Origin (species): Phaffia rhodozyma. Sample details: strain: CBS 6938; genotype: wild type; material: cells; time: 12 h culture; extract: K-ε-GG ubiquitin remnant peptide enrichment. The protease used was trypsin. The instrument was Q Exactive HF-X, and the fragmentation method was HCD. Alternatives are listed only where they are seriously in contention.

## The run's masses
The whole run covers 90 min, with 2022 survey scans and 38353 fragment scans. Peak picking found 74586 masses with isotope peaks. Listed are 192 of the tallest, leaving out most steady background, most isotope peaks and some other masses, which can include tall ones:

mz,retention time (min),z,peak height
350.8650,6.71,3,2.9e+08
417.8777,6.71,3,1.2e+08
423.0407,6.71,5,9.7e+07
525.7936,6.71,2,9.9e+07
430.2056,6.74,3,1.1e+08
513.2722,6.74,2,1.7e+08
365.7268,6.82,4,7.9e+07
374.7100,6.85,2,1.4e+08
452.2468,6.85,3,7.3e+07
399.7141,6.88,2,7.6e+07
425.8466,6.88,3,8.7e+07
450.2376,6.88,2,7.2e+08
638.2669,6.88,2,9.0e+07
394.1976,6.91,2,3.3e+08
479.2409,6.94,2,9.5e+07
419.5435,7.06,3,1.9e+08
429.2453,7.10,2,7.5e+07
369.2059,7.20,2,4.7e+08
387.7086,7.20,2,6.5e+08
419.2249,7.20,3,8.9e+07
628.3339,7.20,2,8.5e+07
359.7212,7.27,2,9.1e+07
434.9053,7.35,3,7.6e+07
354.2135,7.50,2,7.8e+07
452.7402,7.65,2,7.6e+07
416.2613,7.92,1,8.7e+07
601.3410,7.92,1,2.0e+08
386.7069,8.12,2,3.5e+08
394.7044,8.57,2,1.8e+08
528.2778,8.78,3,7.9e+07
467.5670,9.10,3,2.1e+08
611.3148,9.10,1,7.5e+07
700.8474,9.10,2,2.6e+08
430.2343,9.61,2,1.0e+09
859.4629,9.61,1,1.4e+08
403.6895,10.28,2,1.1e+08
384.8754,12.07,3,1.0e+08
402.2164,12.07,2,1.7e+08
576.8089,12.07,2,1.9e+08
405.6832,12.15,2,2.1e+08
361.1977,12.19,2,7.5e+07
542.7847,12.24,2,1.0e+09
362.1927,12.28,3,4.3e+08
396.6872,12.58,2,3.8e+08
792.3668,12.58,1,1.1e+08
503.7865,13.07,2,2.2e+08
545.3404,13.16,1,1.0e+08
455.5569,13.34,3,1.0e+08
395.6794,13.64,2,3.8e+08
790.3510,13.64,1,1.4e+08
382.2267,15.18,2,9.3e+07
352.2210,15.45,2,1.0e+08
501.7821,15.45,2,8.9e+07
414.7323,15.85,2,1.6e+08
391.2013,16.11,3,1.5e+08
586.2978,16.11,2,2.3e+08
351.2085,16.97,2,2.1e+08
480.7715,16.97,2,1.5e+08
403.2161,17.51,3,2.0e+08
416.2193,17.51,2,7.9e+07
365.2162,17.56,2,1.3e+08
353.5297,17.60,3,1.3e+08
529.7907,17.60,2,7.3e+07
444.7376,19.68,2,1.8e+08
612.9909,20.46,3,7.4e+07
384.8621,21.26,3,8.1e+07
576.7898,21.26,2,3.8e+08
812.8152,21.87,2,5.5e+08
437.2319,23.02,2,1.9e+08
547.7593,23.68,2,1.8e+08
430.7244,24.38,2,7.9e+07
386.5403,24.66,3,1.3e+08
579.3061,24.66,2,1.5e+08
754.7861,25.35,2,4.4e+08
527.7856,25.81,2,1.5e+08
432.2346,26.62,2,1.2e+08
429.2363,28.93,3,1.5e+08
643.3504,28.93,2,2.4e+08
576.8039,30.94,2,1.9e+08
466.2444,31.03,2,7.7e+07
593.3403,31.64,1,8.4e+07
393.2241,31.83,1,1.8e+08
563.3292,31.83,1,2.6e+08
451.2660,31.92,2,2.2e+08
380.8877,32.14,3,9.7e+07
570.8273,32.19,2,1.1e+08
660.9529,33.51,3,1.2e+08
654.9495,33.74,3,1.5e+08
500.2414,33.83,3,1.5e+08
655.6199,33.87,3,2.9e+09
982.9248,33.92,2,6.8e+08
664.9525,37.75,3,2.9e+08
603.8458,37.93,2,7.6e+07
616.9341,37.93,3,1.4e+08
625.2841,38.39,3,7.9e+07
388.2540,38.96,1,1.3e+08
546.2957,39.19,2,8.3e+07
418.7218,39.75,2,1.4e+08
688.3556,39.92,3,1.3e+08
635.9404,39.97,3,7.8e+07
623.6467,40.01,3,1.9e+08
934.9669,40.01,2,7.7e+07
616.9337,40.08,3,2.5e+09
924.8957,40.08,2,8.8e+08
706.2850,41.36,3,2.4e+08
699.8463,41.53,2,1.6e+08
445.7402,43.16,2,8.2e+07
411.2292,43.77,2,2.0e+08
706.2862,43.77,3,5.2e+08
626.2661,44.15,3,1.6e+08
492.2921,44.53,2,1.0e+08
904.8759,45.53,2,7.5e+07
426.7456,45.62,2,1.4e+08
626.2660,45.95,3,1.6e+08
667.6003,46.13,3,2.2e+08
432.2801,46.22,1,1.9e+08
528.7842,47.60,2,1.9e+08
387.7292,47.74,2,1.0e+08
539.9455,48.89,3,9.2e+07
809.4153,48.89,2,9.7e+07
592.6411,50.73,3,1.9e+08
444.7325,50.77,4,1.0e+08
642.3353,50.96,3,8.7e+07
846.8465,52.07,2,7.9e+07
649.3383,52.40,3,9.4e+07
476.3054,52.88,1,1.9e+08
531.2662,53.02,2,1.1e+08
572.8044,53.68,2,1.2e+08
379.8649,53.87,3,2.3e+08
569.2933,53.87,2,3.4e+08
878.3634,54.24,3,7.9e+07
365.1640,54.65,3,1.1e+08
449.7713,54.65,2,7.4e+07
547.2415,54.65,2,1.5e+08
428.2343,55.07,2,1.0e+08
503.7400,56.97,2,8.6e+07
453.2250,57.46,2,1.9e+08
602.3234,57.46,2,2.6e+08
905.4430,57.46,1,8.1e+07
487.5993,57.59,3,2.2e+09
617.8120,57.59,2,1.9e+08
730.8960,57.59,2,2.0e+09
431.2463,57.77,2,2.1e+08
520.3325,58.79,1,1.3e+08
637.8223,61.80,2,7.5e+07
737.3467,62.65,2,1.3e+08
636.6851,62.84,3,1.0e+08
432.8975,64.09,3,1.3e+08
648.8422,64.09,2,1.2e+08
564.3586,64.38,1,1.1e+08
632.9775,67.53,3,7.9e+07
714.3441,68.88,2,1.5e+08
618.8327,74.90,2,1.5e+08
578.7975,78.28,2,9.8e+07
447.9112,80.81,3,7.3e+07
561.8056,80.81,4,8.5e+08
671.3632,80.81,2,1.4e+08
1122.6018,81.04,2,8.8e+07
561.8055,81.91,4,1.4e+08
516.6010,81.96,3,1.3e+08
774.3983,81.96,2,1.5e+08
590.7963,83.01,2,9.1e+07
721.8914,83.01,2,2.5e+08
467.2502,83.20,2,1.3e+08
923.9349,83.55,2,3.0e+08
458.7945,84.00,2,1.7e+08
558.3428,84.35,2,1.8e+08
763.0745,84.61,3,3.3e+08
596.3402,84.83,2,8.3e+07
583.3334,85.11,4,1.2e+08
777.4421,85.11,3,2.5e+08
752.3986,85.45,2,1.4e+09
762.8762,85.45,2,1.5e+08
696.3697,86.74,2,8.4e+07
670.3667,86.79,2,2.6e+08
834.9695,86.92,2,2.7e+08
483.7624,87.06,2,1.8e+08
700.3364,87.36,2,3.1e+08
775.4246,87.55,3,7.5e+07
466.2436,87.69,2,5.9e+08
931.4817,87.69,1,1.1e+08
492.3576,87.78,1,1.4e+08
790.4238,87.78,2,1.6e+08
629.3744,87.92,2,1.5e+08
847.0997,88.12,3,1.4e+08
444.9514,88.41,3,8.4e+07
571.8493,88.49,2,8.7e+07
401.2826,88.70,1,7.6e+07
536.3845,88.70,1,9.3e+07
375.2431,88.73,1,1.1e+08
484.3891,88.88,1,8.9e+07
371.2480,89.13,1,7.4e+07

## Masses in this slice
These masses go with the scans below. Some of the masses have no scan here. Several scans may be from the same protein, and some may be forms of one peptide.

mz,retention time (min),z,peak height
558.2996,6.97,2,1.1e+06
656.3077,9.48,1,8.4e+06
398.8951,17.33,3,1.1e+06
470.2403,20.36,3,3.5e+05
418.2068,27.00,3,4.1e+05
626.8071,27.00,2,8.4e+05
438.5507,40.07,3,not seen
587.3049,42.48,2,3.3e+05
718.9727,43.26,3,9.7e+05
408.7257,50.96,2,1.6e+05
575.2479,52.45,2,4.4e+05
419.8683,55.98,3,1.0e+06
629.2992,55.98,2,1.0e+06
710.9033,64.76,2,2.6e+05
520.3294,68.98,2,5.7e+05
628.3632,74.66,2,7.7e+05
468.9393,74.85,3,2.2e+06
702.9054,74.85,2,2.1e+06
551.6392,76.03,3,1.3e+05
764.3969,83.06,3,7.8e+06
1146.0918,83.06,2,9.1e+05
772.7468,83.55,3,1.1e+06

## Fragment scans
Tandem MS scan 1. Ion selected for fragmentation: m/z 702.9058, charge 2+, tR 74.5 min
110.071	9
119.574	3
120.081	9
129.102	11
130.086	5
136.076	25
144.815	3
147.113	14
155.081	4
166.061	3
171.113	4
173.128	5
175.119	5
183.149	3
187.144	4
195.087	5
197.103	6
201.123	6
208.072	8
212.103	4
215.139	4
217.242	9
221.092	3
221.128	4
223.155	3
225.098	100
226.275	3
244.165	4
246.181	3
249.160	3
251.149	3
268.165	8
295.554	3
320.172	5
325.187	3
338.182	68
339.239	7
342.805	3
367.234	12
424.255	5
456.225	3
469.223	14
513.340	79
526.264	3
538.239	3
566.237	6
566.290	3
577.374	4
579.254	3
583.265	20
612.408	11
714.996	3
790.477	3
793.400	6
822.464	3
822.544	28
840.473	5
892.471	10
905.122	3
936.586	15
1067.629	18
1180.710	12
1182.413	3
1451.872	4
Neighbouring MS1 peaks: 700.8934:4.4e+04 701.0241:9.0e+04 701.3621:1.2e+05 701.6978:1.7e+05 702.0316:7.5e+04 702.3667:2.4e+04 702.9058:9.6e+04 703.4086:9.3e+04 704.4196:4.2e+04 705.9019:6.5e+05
What each peak is: 147.113 is y1 +K | 246.181 is y2 +V | 513.340 is y5 +PGL | 612.408 is y6 +V | 822.544 is y8 +PI | 936.586 is y9 +N | 1067.629 is y10 +M | 1180.710 is y11 +L | 225.098 is b2 +SH | 338.182 is b3 +L | 469.223 is b4 +M | 583.265 is b5 +N | 793.400 is b7 +PI | 892.471 is b8 +V | 129.102 is y1-H2O | 130.086 is y1-NH3 | 320.172 is b3-H2O | 566.237 is b5-NH3 | 197.103 is a2 | 155.081 is internal PG | 171.113 is internal GL | 212.103 is internal NP | 223.155 is internal HL-CO | 251.149 is internal HL | 268.165 is internal PGL | 325.187 is internal NPI | 367.234 is internal IVPG | 424.255 is internal NPIV | 456.225 is internal LMNP | 577.374 is internal PIVPGL | 110.071 is H immonium
Rank 1: SHLMNPIVPGLVK
Reliability: 99%
From: Tyrosine--tRNA ligase (A0A0F7SRF6, Phaffia rhodozyma)

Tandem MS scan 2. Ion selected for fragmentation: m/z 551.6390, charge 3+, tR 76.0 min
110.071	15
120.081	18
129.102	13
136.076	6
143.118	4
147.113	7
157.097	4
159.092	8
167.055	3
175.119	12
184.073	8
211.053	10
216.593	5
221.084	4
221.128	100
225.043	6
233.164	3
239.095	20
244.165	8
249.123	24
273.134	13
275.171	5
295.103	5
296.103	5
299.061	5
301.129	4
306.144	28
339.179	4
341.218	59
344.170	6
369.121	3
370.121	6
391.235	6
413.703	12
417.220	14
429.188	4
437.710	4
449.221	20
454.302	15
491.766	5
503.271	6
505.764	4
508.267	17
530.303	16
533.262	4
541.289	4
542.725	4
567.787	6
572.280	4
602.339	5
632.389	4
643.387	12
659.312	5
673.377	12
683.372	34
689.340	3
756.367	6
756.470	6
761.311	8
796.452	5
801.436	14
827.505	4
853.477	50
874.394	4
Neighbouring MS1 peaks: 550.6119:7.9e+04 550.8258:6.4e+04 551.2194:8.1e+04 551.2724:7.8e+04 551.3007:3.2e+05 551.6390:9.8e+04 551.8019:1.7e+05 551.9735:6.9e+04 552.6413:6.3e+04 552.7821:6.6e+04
What each peak is: 175.119 is y1 +R | 417.220 is y5 | 530.303 is y6 +L | 643.387 is y7 +I | 756.470 is y8 +I | 827.505 is y9 +A | 429.188 is b4 | 689.340 is b6 +FI | 413.703 is b7²⁺ +H | 449.221 is b8²⁺ +A | 505.764 is b9²⁺ +I | 110.071 is H immonium | 120.081 is F immonium | 136.076 is Y immonium
Rank 1: YGHAFIHAIILGAGGR
Reliability: 99%
From: Nuclear transport receptor LGL2 (Importin beta superfamily) (A0A0F7SU68, Phaffia rhodozyma)
Looks chimeric with: TFGIGGDLPPK (2+), giving 147.113 is y1 | 244.165 is y2 | 249.123 is b2 | 306.144 is b3 | 341.218 is y3 | 454.302 is y4 | 683.372 is y7 | 796.452 is y8 | 853.477 is y9

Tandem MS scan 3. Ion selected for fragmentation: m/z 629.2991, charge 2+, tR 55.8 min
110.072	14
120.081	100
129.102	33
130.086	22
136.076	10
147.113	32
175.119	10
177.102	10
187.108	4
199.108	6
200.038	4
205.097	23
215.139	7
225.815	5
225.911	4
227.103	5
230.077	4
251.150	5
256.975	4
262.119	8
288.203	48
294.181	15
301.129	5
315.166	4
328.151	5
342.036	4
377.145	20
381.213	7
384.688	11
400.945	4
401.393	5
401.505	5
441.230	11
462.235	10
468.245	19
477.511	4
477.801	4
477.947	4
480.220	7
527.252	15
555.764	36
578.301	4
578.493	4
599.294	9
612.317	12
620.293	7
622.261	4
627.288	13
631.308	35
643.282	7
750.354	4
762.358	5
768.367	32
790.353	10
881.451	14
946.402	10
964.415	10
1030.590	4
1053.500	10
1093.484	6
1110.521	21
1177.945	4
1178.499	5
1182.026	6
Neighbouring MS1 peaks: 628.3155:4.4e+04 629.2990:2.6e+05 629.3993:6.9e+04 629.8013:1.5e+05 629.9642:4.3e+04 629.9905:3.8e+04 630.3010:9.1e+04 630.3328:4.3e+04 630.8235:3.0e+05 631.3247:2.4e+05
What each peak is: 147.113 is y1 +K | 294.181 is y2 +F | 381.213 is y3 +S | 468.245 is y4 +S | 631.308 is y5 +Y | 768.367 is y6 +H | 384.688 is y6²⁺ | 881.451 is y7 +L | 441.230 is y7²⁺ | 1053.500 is y9 +GD | 527.252 is y9²⁺ | 1110.521 is y10 +G | 555.764 is y10²⁺ | 205.097 is b2 +FG | 262.119 is b3 +G | 377.145 is b4 +D | 627.288 is b6 +LH | 790.353 is b7 +Y | 964.415 is b9 +SS | 129.102 is y1-H2O | 130.086 is y1-NH3 | 750.354 is y6-H2O | 946.402 is b9-H2O | 177.102 is a2 | 599.294 is a6 | 762.358 is a7 | 620.293 is p-H2O²⁺ | 230.077 is internal GGD | 251.150 is internal LH | 301.129 is internal HY | 110.072 is H immonium | 120.081 is F immonium | 136.076 is Y immonium
Rank 1: FGGDLHYSSFK
Reliability: 99%
From: Tyrosine--tRNA ligase (A0A0F7SRF6, Phaffia rhodozyma)

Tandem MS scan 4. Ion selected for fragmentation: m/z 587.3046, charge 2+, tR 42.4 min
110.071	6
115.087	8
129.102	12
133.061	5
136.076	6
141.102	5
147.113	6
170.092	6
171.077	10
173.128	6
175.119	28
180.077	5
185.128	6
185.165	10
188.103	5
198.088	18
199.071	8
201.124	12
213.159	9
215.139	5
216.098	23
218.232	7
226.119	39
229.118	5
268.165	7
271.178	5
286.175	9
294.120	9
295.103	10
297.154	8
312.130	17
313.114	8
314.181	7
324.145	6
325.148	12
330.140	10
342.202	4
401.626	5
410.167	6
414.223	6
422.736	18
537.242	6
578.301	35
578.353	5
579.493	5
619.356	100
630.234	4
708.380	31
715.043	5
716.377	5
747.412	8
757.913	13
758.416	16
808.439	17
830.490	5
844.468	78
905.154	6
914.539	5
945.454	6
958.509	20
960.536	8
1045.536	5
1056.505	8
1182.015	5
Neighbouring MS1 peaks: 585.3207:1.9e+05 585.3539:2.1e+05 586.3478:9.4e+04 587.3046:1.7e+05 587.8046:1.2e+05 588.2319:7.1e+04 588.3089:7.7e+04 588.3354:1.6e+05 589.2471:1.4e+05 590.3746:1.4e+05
What each peak is: 175.119 is y1 +R | 619.356 is y5 | 747.412 is y6 +Q | 844.468 is y7 +P | 422.736 is y7²⁺ | 958.509 is y8 +N | 1045.536 is y9 +S | 216.098 is b2 +QS | 330.140 is b3 +N | 271.178 is y2-NH3 | 414.223 is y7-NH3²⁺ | 198.088 is b2-H2O | 199.071 is b2-NH3 | 312.130 is b3-H2O | 313.114 is b3-NH3 | 410.167 is b4-NH3 | 537.242 is b5-H2O | 188.103 is a2 | 578.301 is p-H2O²⁺ | 226.119 is internal PQ
Rank 1: QSNPQPSFIR
Reliability: 99%
From: Tom7-domain-containing protein (A0A0F7SIN3, Phaffia rhodozyma)

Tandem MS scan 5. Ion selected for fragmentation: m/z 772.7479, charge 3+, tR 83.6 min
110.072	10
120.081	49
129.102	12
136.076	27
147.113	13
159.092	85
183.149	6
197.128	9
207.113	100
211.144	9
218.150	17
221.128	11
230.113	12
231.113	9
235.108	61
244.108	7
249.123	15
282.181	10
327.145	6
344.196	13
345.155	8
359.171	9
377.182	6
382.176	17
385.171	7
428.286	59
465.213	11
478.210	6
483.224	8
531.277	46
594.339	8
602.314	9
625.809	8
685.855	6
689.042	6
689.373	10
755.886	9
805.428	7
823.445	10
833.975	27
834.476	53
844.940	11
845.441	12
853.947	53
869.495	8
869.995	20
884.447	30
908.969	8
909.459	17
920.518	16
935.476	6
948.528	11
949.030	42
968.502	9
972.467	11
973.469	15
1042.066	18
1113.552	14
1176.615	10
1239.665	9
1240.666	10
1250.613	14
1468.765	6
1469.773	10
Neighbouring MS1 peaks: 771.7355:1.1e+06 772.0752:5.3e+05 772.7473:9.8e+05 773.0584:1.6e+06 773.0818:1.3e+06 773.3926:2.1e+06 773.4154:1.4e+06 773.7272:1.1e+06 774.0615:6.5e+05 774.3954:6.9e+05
What each peak is: 147.113 is y1 +K | 218.150 is y2 +A | 428.286 is y4 +PL | 833.975 is y15²⁺ | 869.495 is y16²⁺ +A | 948.528 is y18²⁺ +GT | 235.108 is b2 +AY | 478.210 is b4 +WG | 129.102 is y1-H2O | 207.113 is a2 | 183.149 is internal PL-CO | 197.128 is internal VP | 211.144 is internal PL | 230.113 is internal GTA | 244.108 is internal WG | 282.181 is internal PLA | 327.145 is internal WGT-H2O | 344.196 is internal FVP | 345.155 is internal WGT | 110.072 is H immonium | 120.081 is F immonium | 136.076 is Y immonium | 159.092 is W immonium | 834.476 is y15²⁺ M+1
Rank 1: AYWGTAPTGRPHIAYFVPLAK
Reliability: 90%
From: Tyrosine--tRNA ligase (A0A0F7SRF6, Phaffia rhodozyma)
Looks chimeric with: SFFTQPVFLHTQPNAAPSAEK (3+), giving 382.176 is b3 | 483.224 is b4 | 531.277 is y5 | 602.314 is y6 | 884.447 is y9 | 1113.552 is y11 | 1250.613 is y12

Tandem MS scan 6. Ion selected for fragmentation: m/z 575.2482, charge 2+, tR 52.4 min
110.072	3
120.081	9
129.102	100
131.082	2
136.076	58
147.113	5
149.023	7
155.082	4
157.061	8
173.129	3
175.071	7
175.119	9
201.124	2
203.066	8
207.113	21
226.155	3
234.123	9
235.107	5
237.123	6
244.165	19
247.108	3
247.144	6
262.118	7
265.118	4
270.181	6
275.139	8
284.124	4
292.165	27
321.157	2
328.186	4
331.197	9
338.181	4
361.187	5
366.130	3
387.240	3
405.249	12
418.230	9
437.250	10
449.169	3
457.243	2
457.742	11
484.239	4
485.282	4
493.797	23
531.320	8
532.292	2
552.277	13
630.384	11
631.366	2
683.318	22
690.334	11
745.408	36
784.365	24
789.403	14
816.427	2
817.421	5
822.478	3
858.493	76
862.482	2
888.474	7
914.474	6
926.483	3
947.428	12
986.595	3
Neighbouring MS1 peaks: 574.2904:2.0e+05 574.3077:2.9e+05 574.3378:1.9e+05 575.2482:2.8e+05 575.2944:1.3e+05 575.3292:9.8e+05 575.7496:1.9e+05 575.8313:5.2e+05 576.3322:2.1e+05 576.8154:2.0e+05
What each peak is: 175.119 is y1 +R | 338.181 is y2 +Y | 437.250 is y3 +V | 552.277 is y4 +D | 683.318 is y5 +M | 784.365 is y6 +T | 947.428 is y7 +Y | 203.066 is b2 +SD | 366.130 is b3 +Y | 321.157 is y2-NH3 | 449.169 is b4-H2O | 175.071 is a2 | 136.076 is Y immonium
Rank 1: SDYTMDVYR
Reliability: 99%
From: Tyrosine--tRNA ligase (A0A0F7SRF6, Phaffia rhodozyma)
Looks chimeric with: YKIDVLSSPK (2+), giving 147.113 is y1 | 244.165 is y2 | 292.165 is b2 | 331.197 is y3 | 405.249 is b3 | 418.230 is y4 | 630.384 is y6 | 745.408 is y7 | 858.493 is y8

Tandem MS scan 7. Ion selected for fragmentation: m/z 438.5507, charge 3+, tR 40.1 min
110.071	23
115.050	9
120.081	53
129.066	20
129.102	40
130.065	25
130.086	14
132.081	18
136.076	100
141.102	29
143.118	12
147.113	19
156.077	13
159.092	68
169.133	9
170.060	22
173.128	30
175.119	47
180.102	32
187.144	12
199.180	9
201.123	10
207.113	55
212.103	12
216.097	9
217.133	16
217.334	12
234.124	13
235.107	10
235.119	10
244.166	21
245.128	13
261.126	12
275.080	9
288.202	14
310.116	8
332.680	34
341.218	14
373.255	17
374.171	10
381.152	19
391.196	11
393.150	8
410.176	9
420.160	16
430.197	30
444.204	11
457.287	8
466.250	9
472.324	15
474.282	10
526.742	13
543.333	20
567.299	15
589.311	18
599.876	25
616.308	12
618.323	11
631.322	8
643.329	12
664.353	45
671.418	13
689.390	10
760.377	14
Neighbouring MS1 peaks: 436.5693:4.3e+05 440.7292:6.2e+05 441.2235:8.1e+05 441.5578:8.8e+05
What each peak is: 156.077 is y1 +H | 466.250 is y4 +GRP | 567.299 is y5 +T | 664.353 is y6 +P | 332.680 is y6²⁺ | 235.107 is b2 +AY | 235.119 is y2-H2O | 207.113 is a2 | 110.071 is H immonium | 136.076 is Y immonium | 159.092 is W immonium
Rank 1: AYWGTAPTGRPH
Reliability: 75%
From: Tyrosine--tRNA ligase (A0A0F7SRF6, Phaffia rhodozyma), if the peptide is right

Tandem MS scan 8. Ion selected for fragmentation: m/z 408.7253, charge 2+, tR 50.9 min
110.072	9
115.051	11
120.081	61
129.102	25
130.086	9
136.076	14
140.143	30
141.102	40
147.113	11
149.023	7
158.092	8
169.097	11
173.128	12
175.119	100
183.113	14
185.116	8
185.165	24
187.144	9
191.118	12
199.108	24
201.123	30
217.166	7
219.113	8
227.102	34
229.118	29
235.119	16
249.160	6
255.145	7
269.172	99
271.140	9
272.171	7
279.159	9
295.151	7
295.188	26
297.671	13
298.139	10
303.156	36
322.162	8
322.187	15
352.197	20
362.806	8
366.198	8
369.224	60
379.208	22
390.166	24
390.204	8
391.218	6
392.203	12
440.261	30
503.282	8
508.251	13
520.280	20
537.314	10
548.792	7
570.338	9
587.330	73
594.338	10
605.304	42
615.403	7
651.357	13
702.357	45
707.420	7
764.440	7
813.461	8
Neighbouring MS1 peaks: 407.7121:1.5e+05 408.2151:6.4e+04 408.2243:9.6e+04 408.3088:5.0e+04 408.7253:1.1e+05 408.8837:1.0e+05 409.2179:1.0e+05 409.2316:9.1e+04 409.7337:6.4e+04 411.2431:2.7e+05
What each peak is: none made
Rank 1: no confident match

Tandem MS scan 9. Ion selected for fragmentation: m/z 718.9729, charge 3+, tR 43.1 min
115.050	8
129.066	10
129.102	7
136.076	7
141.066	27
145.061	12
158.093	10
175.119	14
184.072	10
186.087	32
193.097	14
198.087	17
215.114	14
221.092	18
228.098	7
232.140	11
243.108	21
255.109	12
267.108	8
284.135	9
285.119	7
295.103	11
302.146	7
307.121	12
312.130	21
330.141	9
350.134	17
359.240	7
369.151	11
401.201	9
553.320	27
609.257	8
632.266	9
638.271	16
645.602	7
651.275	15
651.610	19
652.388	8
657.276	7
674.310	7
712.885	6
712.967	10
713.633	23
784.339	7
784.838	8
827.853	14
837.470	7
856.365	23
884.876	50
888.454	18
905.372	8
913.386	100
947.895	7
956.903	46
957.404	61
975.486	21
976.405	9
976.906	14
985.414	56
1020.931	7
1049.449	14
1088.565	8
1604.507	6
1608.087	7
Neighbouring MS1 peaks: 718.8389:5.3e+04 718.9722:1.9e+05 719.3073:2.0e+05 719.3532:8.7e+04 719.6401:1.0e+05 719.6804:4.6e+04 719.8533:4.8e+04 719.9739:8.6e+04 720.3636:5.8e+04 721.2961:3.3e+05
What each peak is: none made
Rank 1: unassigned

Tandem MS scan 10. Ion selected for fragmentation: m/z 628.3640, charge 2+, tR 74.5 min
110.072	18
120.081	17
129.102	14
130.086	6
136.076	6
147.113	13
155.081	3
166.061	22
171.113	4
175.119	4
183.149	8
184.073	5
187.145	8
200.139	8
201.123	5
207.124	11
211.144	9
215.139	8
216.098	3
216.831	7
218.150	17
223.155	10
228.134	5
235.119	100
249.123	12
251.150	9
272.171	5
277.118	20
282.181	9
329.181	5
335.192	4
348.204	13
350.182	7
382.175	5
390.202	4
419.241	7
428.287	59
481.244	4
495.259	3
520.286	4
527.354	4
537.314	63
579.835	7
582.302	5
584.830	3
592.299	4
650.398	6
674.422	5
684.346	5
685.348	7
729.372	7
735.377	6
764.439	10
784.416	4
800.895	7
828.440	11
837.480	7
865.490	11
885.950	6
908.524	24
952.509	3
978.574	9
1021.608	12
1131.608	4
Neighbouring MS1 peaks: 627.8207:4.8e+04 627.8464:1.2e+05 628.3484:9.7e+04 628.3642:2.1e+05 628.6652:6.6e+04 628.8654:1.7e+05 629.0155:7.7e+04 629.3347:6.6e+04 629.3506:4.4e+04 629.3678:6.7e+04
Relative to scan 5, the neutral mass is about 1060.51 Da lighter. The peaks in common include that scan's y1, y2 and y4.
What each peak is: 147.113 is y1 +K | 218.150 is y2 +A | 428.287 is y4 +PL | 527.354 is y5 +V | 674.422 is y6 +F | 837.480 is y7 +Y | 908.524 is y8 +A | 1021.608 is y9 +I | 579.835 is y10²⁺ +H | 235.119 is b2 +PH | 348.204 is b3 +I | 419.241 is b4 +A | 582.302 is b5 +Y | 729.372 is b6 +F | 828.440 is b7 +V | 129.102 is y1-H2O | 130.086 is y1-NH3 | 200.139 is y2-H2O | 201.123 is y2-NH3 | 207.124 is a2 | 183.149 is internal PL-CO | 211.144 is internal PL | 223.155 is internal HI-CO | 251.150 is internal HI | 282.181 is internal PLA | 382.175 is internal AYF | 481.244 is internal AYFV | 495.259 is internal IAYF | 110.072 is H immonium | 120.081 is F immonium | 136.076 is Y immonium
Rank 1: PHIAYFVPLAK
Reliability: 99%
From: Tyrosine--tRNA ligase (A0A0F7SRF6, Phaffia rhodozyma)

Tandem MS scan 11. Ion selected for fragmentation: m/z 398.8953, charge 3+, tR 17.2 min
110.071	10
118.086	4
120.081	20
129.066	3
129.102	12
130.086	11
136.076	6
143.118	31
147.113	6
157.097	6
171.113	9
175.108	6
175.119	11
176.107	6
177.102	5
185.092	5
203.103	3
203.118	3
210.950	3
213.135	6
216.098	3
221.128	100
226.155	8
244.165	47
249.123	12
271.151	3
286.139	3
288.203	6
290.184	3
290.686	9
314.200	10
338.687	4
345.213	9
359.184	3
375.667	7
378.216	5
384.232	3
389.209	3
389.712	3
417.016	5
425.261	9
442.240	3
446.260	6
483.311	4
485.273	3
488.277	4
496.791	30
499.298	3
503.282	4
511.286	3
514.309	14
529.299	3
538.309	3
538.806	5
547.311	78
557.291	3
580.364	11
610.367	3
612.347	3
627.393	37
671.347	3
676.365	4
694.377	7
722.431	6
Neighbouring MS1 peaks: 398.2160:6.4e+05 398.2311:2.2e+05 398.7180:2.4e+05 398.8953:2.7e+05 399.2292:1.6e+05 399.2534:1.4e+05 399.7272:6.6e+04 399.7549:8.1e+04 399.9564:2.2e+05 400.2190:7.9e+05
What each peak is: 175.119 is y1 +R | 288.203 is y2 +L | 425.261 is y3 +H | 213.135 is y3²⁺ | 722.431 is y6 +PTV | 496.791 is y8²⁺ +NR | 547.311 is y9²⁺ +T | 203.103 is b2 +TT | 671.347 is b6 | 488.277 is y8-NH3²⁺ | 538.309 is y9-H2O²⁺ | 538.806 is y9-NH3²⁺ | 185.092 is b2-H2O | 175.108 is a2 | 110.071 is H immonium
Rank 1: TTNRPTVHLR
Reliability: 99%
From: asparagine--tRNA ligase (A0A0F7SRR4, Phaffia rhodozyma)

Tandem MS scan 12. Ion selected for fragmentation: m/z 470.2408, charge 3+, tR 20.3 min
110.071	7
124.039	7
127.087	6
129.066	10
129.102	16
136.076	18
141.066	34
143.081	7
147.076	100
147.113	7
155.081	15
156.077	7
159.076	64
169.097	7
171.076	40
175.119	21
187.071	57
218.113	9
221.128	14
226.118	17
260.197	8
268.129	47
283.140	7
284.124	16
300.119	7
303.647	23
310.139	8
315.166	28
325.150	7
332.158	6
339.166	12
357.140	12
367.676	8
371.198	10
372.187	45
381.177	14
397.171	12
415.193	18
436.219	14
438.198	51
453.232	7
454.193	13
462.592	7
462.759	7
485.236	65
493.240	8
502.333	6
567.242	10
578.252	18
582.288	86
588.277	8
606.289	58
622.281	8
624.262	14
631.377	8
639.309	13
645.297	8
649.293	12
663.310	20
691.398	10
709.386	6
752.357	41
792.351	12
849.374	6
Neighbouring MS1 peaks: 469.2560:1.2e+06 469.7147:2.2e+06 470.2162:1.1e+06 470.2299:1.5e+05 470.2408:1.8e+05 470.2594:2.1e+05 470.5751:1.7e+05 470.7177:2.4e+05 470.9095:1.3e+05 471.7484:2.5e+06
What each peak is: 147.113 is y1 +K | 260.197 is y2 +L | 502.333 is y3 +K[GG] | 631.377 is y4 +E | 415.193 is b3 +REE | 578.252 is b4 +Y | 649.293 is b5 +A | 325.150 is b5²⁺ | 454.193 is b7²⁺ +EE | 129.102 is y1-H2O | 136.076 is Y immonium
Rank 1: REEYAEEK[GG]LK
Reliability: 90%
From: Sulfate/bicarbonate/oxalate exchanger SAT-1 and related transporters (SLC26 family) (A0A0F7SIX1, Phaffia rhodozyma)

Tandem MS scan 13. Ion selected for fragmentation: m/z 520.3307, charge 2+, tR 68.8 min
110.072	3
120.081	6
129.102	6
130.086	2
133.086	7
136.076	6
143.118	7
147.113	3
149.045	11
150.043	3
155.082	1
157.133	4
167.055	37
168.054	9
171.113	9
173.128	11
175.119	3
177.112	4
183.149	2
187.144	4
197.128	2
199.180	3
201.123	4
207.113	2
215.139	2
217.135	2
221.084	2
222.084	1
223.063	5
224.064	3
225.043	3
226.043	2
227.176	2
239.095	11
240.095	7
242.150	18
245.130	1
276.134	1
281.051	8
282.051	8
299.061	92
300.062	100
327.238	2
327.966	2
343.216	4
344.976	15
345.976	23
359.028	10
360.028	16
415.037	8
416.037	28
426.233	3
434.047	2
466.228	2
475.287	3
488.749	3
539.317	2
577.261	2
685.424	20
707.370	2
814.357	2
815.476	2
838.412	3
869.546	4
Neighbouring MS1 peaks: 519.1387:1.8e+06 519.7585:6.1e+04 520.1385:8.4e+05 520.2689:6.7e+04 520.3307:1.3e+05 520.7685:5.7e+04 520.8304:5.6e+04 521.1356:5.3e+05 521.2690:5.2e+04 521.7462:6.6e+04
What each peak is: 147.113 is y1 +K | 475.287 is y4 +SQL | 685.424 is y6 +PI | 343.216 is y6²⁺ | 869.546 is y8 +AI | 171.113 is b2 +AV | 242.150 is b3 +A | 129.102 is y1-H2O | 130.086 is y1-NH3 | 143.118 is a2
Rank 1: AVAIPISQLK
Reliability: 90%
From: Tyrosine--tRNA ligase (A0A0F7SRF6, Phaffia rhodozyma)

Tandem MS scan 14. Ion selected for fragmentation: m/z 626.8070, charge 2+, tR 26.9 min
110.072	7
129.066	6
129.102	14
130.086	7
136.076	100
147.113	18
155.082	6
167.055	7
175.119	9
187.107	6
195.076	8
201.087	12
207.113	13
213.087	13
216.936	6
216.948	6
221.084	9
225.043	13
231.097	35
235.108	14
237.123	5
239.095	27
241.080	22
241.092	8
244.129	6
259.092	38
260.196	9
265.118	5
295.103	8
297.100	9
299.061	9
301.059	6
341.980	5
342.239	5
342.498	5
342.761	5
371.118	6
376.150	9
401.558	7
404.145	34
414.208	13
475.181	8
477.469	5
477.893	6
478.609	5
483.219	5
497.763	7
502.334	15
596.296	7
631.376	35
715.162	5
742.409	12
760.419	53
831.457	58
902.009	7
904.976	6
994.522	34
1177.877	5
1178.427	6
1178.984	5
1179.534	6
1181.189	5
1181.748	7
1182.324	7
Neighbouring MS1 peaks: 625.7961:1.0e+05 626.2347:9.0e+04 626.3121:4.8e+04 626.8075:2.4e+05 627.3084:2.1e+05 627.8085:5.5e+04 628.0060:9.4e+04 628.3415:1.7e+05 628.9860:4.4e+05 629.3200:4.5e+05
Against scan 12, the neutral mass is about 156.10 Da lighter. The peaks in common include that scan's y1, y2, y3 and y4. Shifted by that mass: scan 12's b3 to 259.092 (b2 here).
What each peak is: 147.113 is y1 +K | 260.196 is y2 +L | 502.334 is y3 +K[GG] | 631.376 is y4 +E | 760.419 is y5 +E | 831.457 is y6 +A | 994.522 is y7 +Y | 497.763 is y7²⁺ | 259.092 is b2 +EE | 129.102 is y1-H2O | 130.086 is y1-NH3 | 742.409 is y5-H2O | 241.080 is b2-H2O | 404.145 is b3-H2O | 475.181 is b4-H2O | 231.097 is a2 | 201.087 is internal AE | 207.113 is internal YA-CO | 235.108 is internal YA | 136.076 is Y immonium
Rank 1: EEYAEEK[GG]LK
Reliability: 99%
From: Sulfate/bicarbonate/oxalate exchanger SAT-1 and related transporters (SLC26 family) (A0A0F7SIX1, Phaffia rhodozyma)

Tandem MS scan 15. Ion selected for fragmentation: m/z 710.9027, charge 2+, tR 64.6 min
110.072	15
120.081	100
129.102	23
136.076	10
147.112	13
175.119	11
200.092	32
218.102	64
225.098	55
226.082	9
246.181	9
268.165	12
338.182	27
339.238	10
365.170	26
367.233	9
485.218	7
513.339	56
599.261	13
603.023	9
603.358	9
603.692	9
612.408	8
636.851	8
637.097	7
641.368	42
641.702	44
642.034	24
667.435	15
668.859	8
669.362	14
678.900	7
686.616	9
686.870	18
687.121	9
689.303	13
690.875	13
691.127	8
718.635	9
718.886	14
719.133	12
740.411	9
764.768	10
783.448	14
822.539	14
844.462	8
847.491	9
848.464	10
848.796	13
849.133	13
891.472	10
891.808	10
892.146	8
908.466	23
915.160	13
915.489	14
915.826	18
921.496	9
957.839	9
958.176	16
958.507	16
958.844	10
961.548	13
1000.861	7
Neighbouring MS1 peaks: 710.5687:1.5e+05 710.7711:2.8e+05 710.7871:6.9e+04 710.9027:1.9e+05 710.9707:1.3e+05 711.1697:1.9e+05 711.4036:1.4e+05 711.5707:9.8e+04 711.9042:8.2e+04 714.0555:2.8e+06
Against scan 1, this peptide measures about 15.99 Da heavier. The peaks in common include scan 1's b2, b3, y1, y2, y5, y6 and y8. Shifted by that mass: that scan's b4 to 485.218, b5 to 599.261, b8 to 908.466.
What each peak is: 147.112 is y1 +K | 246.181 is y2 +V | 513.339 is y5 +PGL | 612.408 is y6 +V | 822.539 is y8 +PI | 225.098 is b2 +SH | 338.182 is b3 +L | 485.218 is b4 +M[Oxidation] | 599.261 is b5 +N | 908.466 is b8 +PIV | 129.102 is y1-H2O | 844.462 is b8-CH4SO | 678.900 is p-CH4SO²⁺ | 268.165 is internal PGL | 367.233 is internal IVPG | 110.072 is H immonium
Rank 1: SHLM[Oxidation]NPIVPGLVK
Reliability: 99%
From: Tyrosine--tRNA ligase (A0A0F7SRF6, Phaffia rhodozyma)

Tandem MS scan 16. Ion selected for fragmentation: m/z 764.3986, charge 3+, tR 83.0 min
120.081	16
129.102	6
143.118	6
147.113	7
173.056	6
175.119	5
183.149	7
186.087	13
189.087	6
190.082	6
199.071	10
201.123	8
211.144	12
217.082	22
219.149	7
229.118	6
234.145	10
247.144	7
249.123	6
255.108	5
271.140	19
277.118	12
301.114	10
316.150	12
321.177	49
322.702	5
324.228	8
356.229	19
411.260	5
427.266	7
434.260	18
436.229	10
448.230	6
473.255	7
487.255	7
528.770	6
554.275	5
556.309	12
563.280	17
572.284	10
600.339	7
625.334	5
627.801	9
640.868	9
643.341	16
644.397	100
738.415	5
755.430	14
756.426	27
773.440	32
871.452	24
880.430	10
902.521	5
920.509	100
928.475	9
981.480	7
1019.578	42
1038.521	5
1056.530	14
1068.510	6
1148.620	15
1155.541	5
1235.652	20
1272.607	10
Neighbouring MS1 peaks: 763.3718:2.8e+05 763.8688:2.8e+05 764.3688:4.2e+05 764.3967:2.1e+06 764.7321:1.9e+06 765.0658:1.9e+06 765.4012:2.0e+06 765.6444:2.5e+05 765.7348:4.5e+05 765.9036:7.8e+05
What each peak is: 147.113 is y1 +K | 234.145 is y2 +S | 321.177 is y3 +S | 434.260 is y4 +I | 644.397 is y6 +PL | 322.702 is y6²⁺ | 773.440 is y7 +E | 920.509 is y8 +F | 1019.578 is y9 +V | 1148.620 is y10 +E | 1235.652 is y11 +S | 356.229 is b2 +LK[GG] | 427.266 is b3 +A | 556.309 is b4 +E | 643.341 is b5 +S | 756.426 is b6 +L | 871.452 is b7 +D | 436.229 is b7²⁺ | 928.475 is b8 +G | 1056.530 is b9 +Q | 528.770 is b9²⁺ | 572.284 is b10²⁺ +S | 1272.607 is b11 +E | 129.102 is y1-H2O | 755.430 is y7-H2O | 625.334 is b5-H2O | 738.415 is b6-H2O | 1038.521 is b9-H2O | 563.280 is b10-H2O²⁺ | 627.801 is b11-H2O²⁺ | 173.056 is internal DG | 183.149 is internal PL-CO | 186.087 is internal GQ | 189.087 is internal ES-CO | 199.071 is internal ES-H2O | 201.123 is internal SL | 211.144 is internal PL | 217.082 is internal ES | 219.149 is internal VF-CO | 229.118 is internal LD | 247.144 is internal VF | 249.123 is internal FE-CO | 277.118 is internal FE | 301.114 is internal DGQ | 316.150 is internal SLD | 324.228 is internal PLI | 411.260 is internal PLIS | 487.255 is internal FEPL | 120.081 is F immonium
Rank 1: LK[GG]AESLDGQSEVFEPLISSK
Reliability: 99%
From: Sulfate/bicarbonate/oxalate exchanger SAT-1 and related transporters (SLC26 family) (A0A0F7SIX1, Phaffia rhodozyma)

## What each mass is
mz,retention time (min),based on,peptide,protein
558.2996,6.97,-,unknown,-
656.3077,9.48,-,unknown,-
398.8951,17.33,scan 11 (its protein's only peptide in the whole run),TTNRPTVHLR,asparagine--tRNA ligase (A0A0F7SRR4) (rests on one peptide)
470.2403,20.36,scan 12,REEYAEEK[GG]LK,Sulfate/bicarbonate/oxalate exchanger SAT-1 and related transporters (SLC26 family) (A0A0F7SIX1)
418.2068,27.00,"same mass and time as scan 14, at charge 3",EEYAEEK[GG]LK,Sulfate/bicarbonate/oxalate exchanger SAT-1 and related transporters (SLC26 family) (A0A0F7SIX1)
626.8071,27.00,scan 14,EEYAEEK[GG]LK,Sulfate/bicarbonate/oxalate exchanger SAT-1 and related transporters (SLC26 family) (A0A0F7SIX1)
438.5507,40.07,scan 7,AYWGTAPTGRPH (uncertain),"Tyrosine--tRNA ligase (A0A0F7SRF6), if the peptide is right"
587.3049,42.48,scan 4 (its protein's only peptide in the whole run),QSNPQPSFIR,Tom7-domain-containing protein (A0A0F7SIN3) (rests on one peptide)
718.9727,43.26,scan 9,unknown,-
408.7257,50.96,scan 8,unknown,-
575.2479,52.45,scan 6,SDYTMDVYR,Tyrosine--tRNA ligase (A0A0F7SRF6)
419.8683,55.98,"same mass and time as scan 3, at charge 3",FGGDLHYSSFK,Tyrosine--tRNA ligase (A0A0F7SRF6)
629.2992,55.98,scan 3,FGGDLHYSSFK,Tyrosine--tRNA ligase (A0A0F7SRF6)
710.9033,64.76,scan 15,SHLM[Oxidation]NPIVPGLVK,Tyrosine--tRNA ligase (A0A0F7SRF6)
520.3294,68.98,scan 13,AVAIPISQLK,Tyrosine--tRNA ligase (A0A0F7SRF6)
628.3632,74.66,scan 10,PHIAYFVPLAK,Tyrosine--tRNA ligase (A0A0F7SRF6)
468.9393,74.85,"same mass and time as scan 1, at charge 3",SHLMNPIVPGLVK,Tyrosine--tRNA ligase (A0A0F7SRF6)
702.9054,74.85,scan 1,SHLMNPIVPGLVK,Tyrosine--tRNA ligase (A0A0F7SRF6)
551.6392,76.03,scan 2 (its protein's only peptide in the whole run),YGHAFIHAIILGAGGR,Nuclear transport receptor LGL2 (Importin beta superfamily) (A0A0F7SU68) (rests on one peptide)
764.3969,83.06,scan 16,LK[GG]AESLDGQSEVFEPLISSK,Sulfate/bicarbonate/oxalate exchanger SAT-1 and related transporters (SLC26 family) (A0A0F7SIX1)
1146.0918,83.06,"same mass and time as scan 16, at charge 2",LK[GG]AESLDGQSEVFEPLISSK,Sulfate/bicarbonate/oxalate exchanger SAT-1 and related transporters (SLC26 family) (A0A0F7SIX1)
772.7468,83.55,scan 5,AYWGTAPTGRPHIAYFVPLAK,Tyrosine--tRNA ligase (A0A0F7SRF6)

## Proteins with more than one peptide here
- Scans 1, 3, 5, 6, 10, 13 and 15: 6 peptides of Tyrosine--tRNA ligase (A0A0F7SRF6, Phaffia rhodozyma). These scans cover residues 38-58, 127-135, 208-220, 267-276 and 306-316 of its 435 residues. Scan 7 may belong here too.
- Scans 12, 14 and 16: 3 peptides of Sulfate/bicarbonate/oxalate exchanger SAT-1 and related transporters (SLC26 family) (A0A0F7SIX1, Phaffia rhodozyma). These scans cover residues 729-756 of its 792 residues.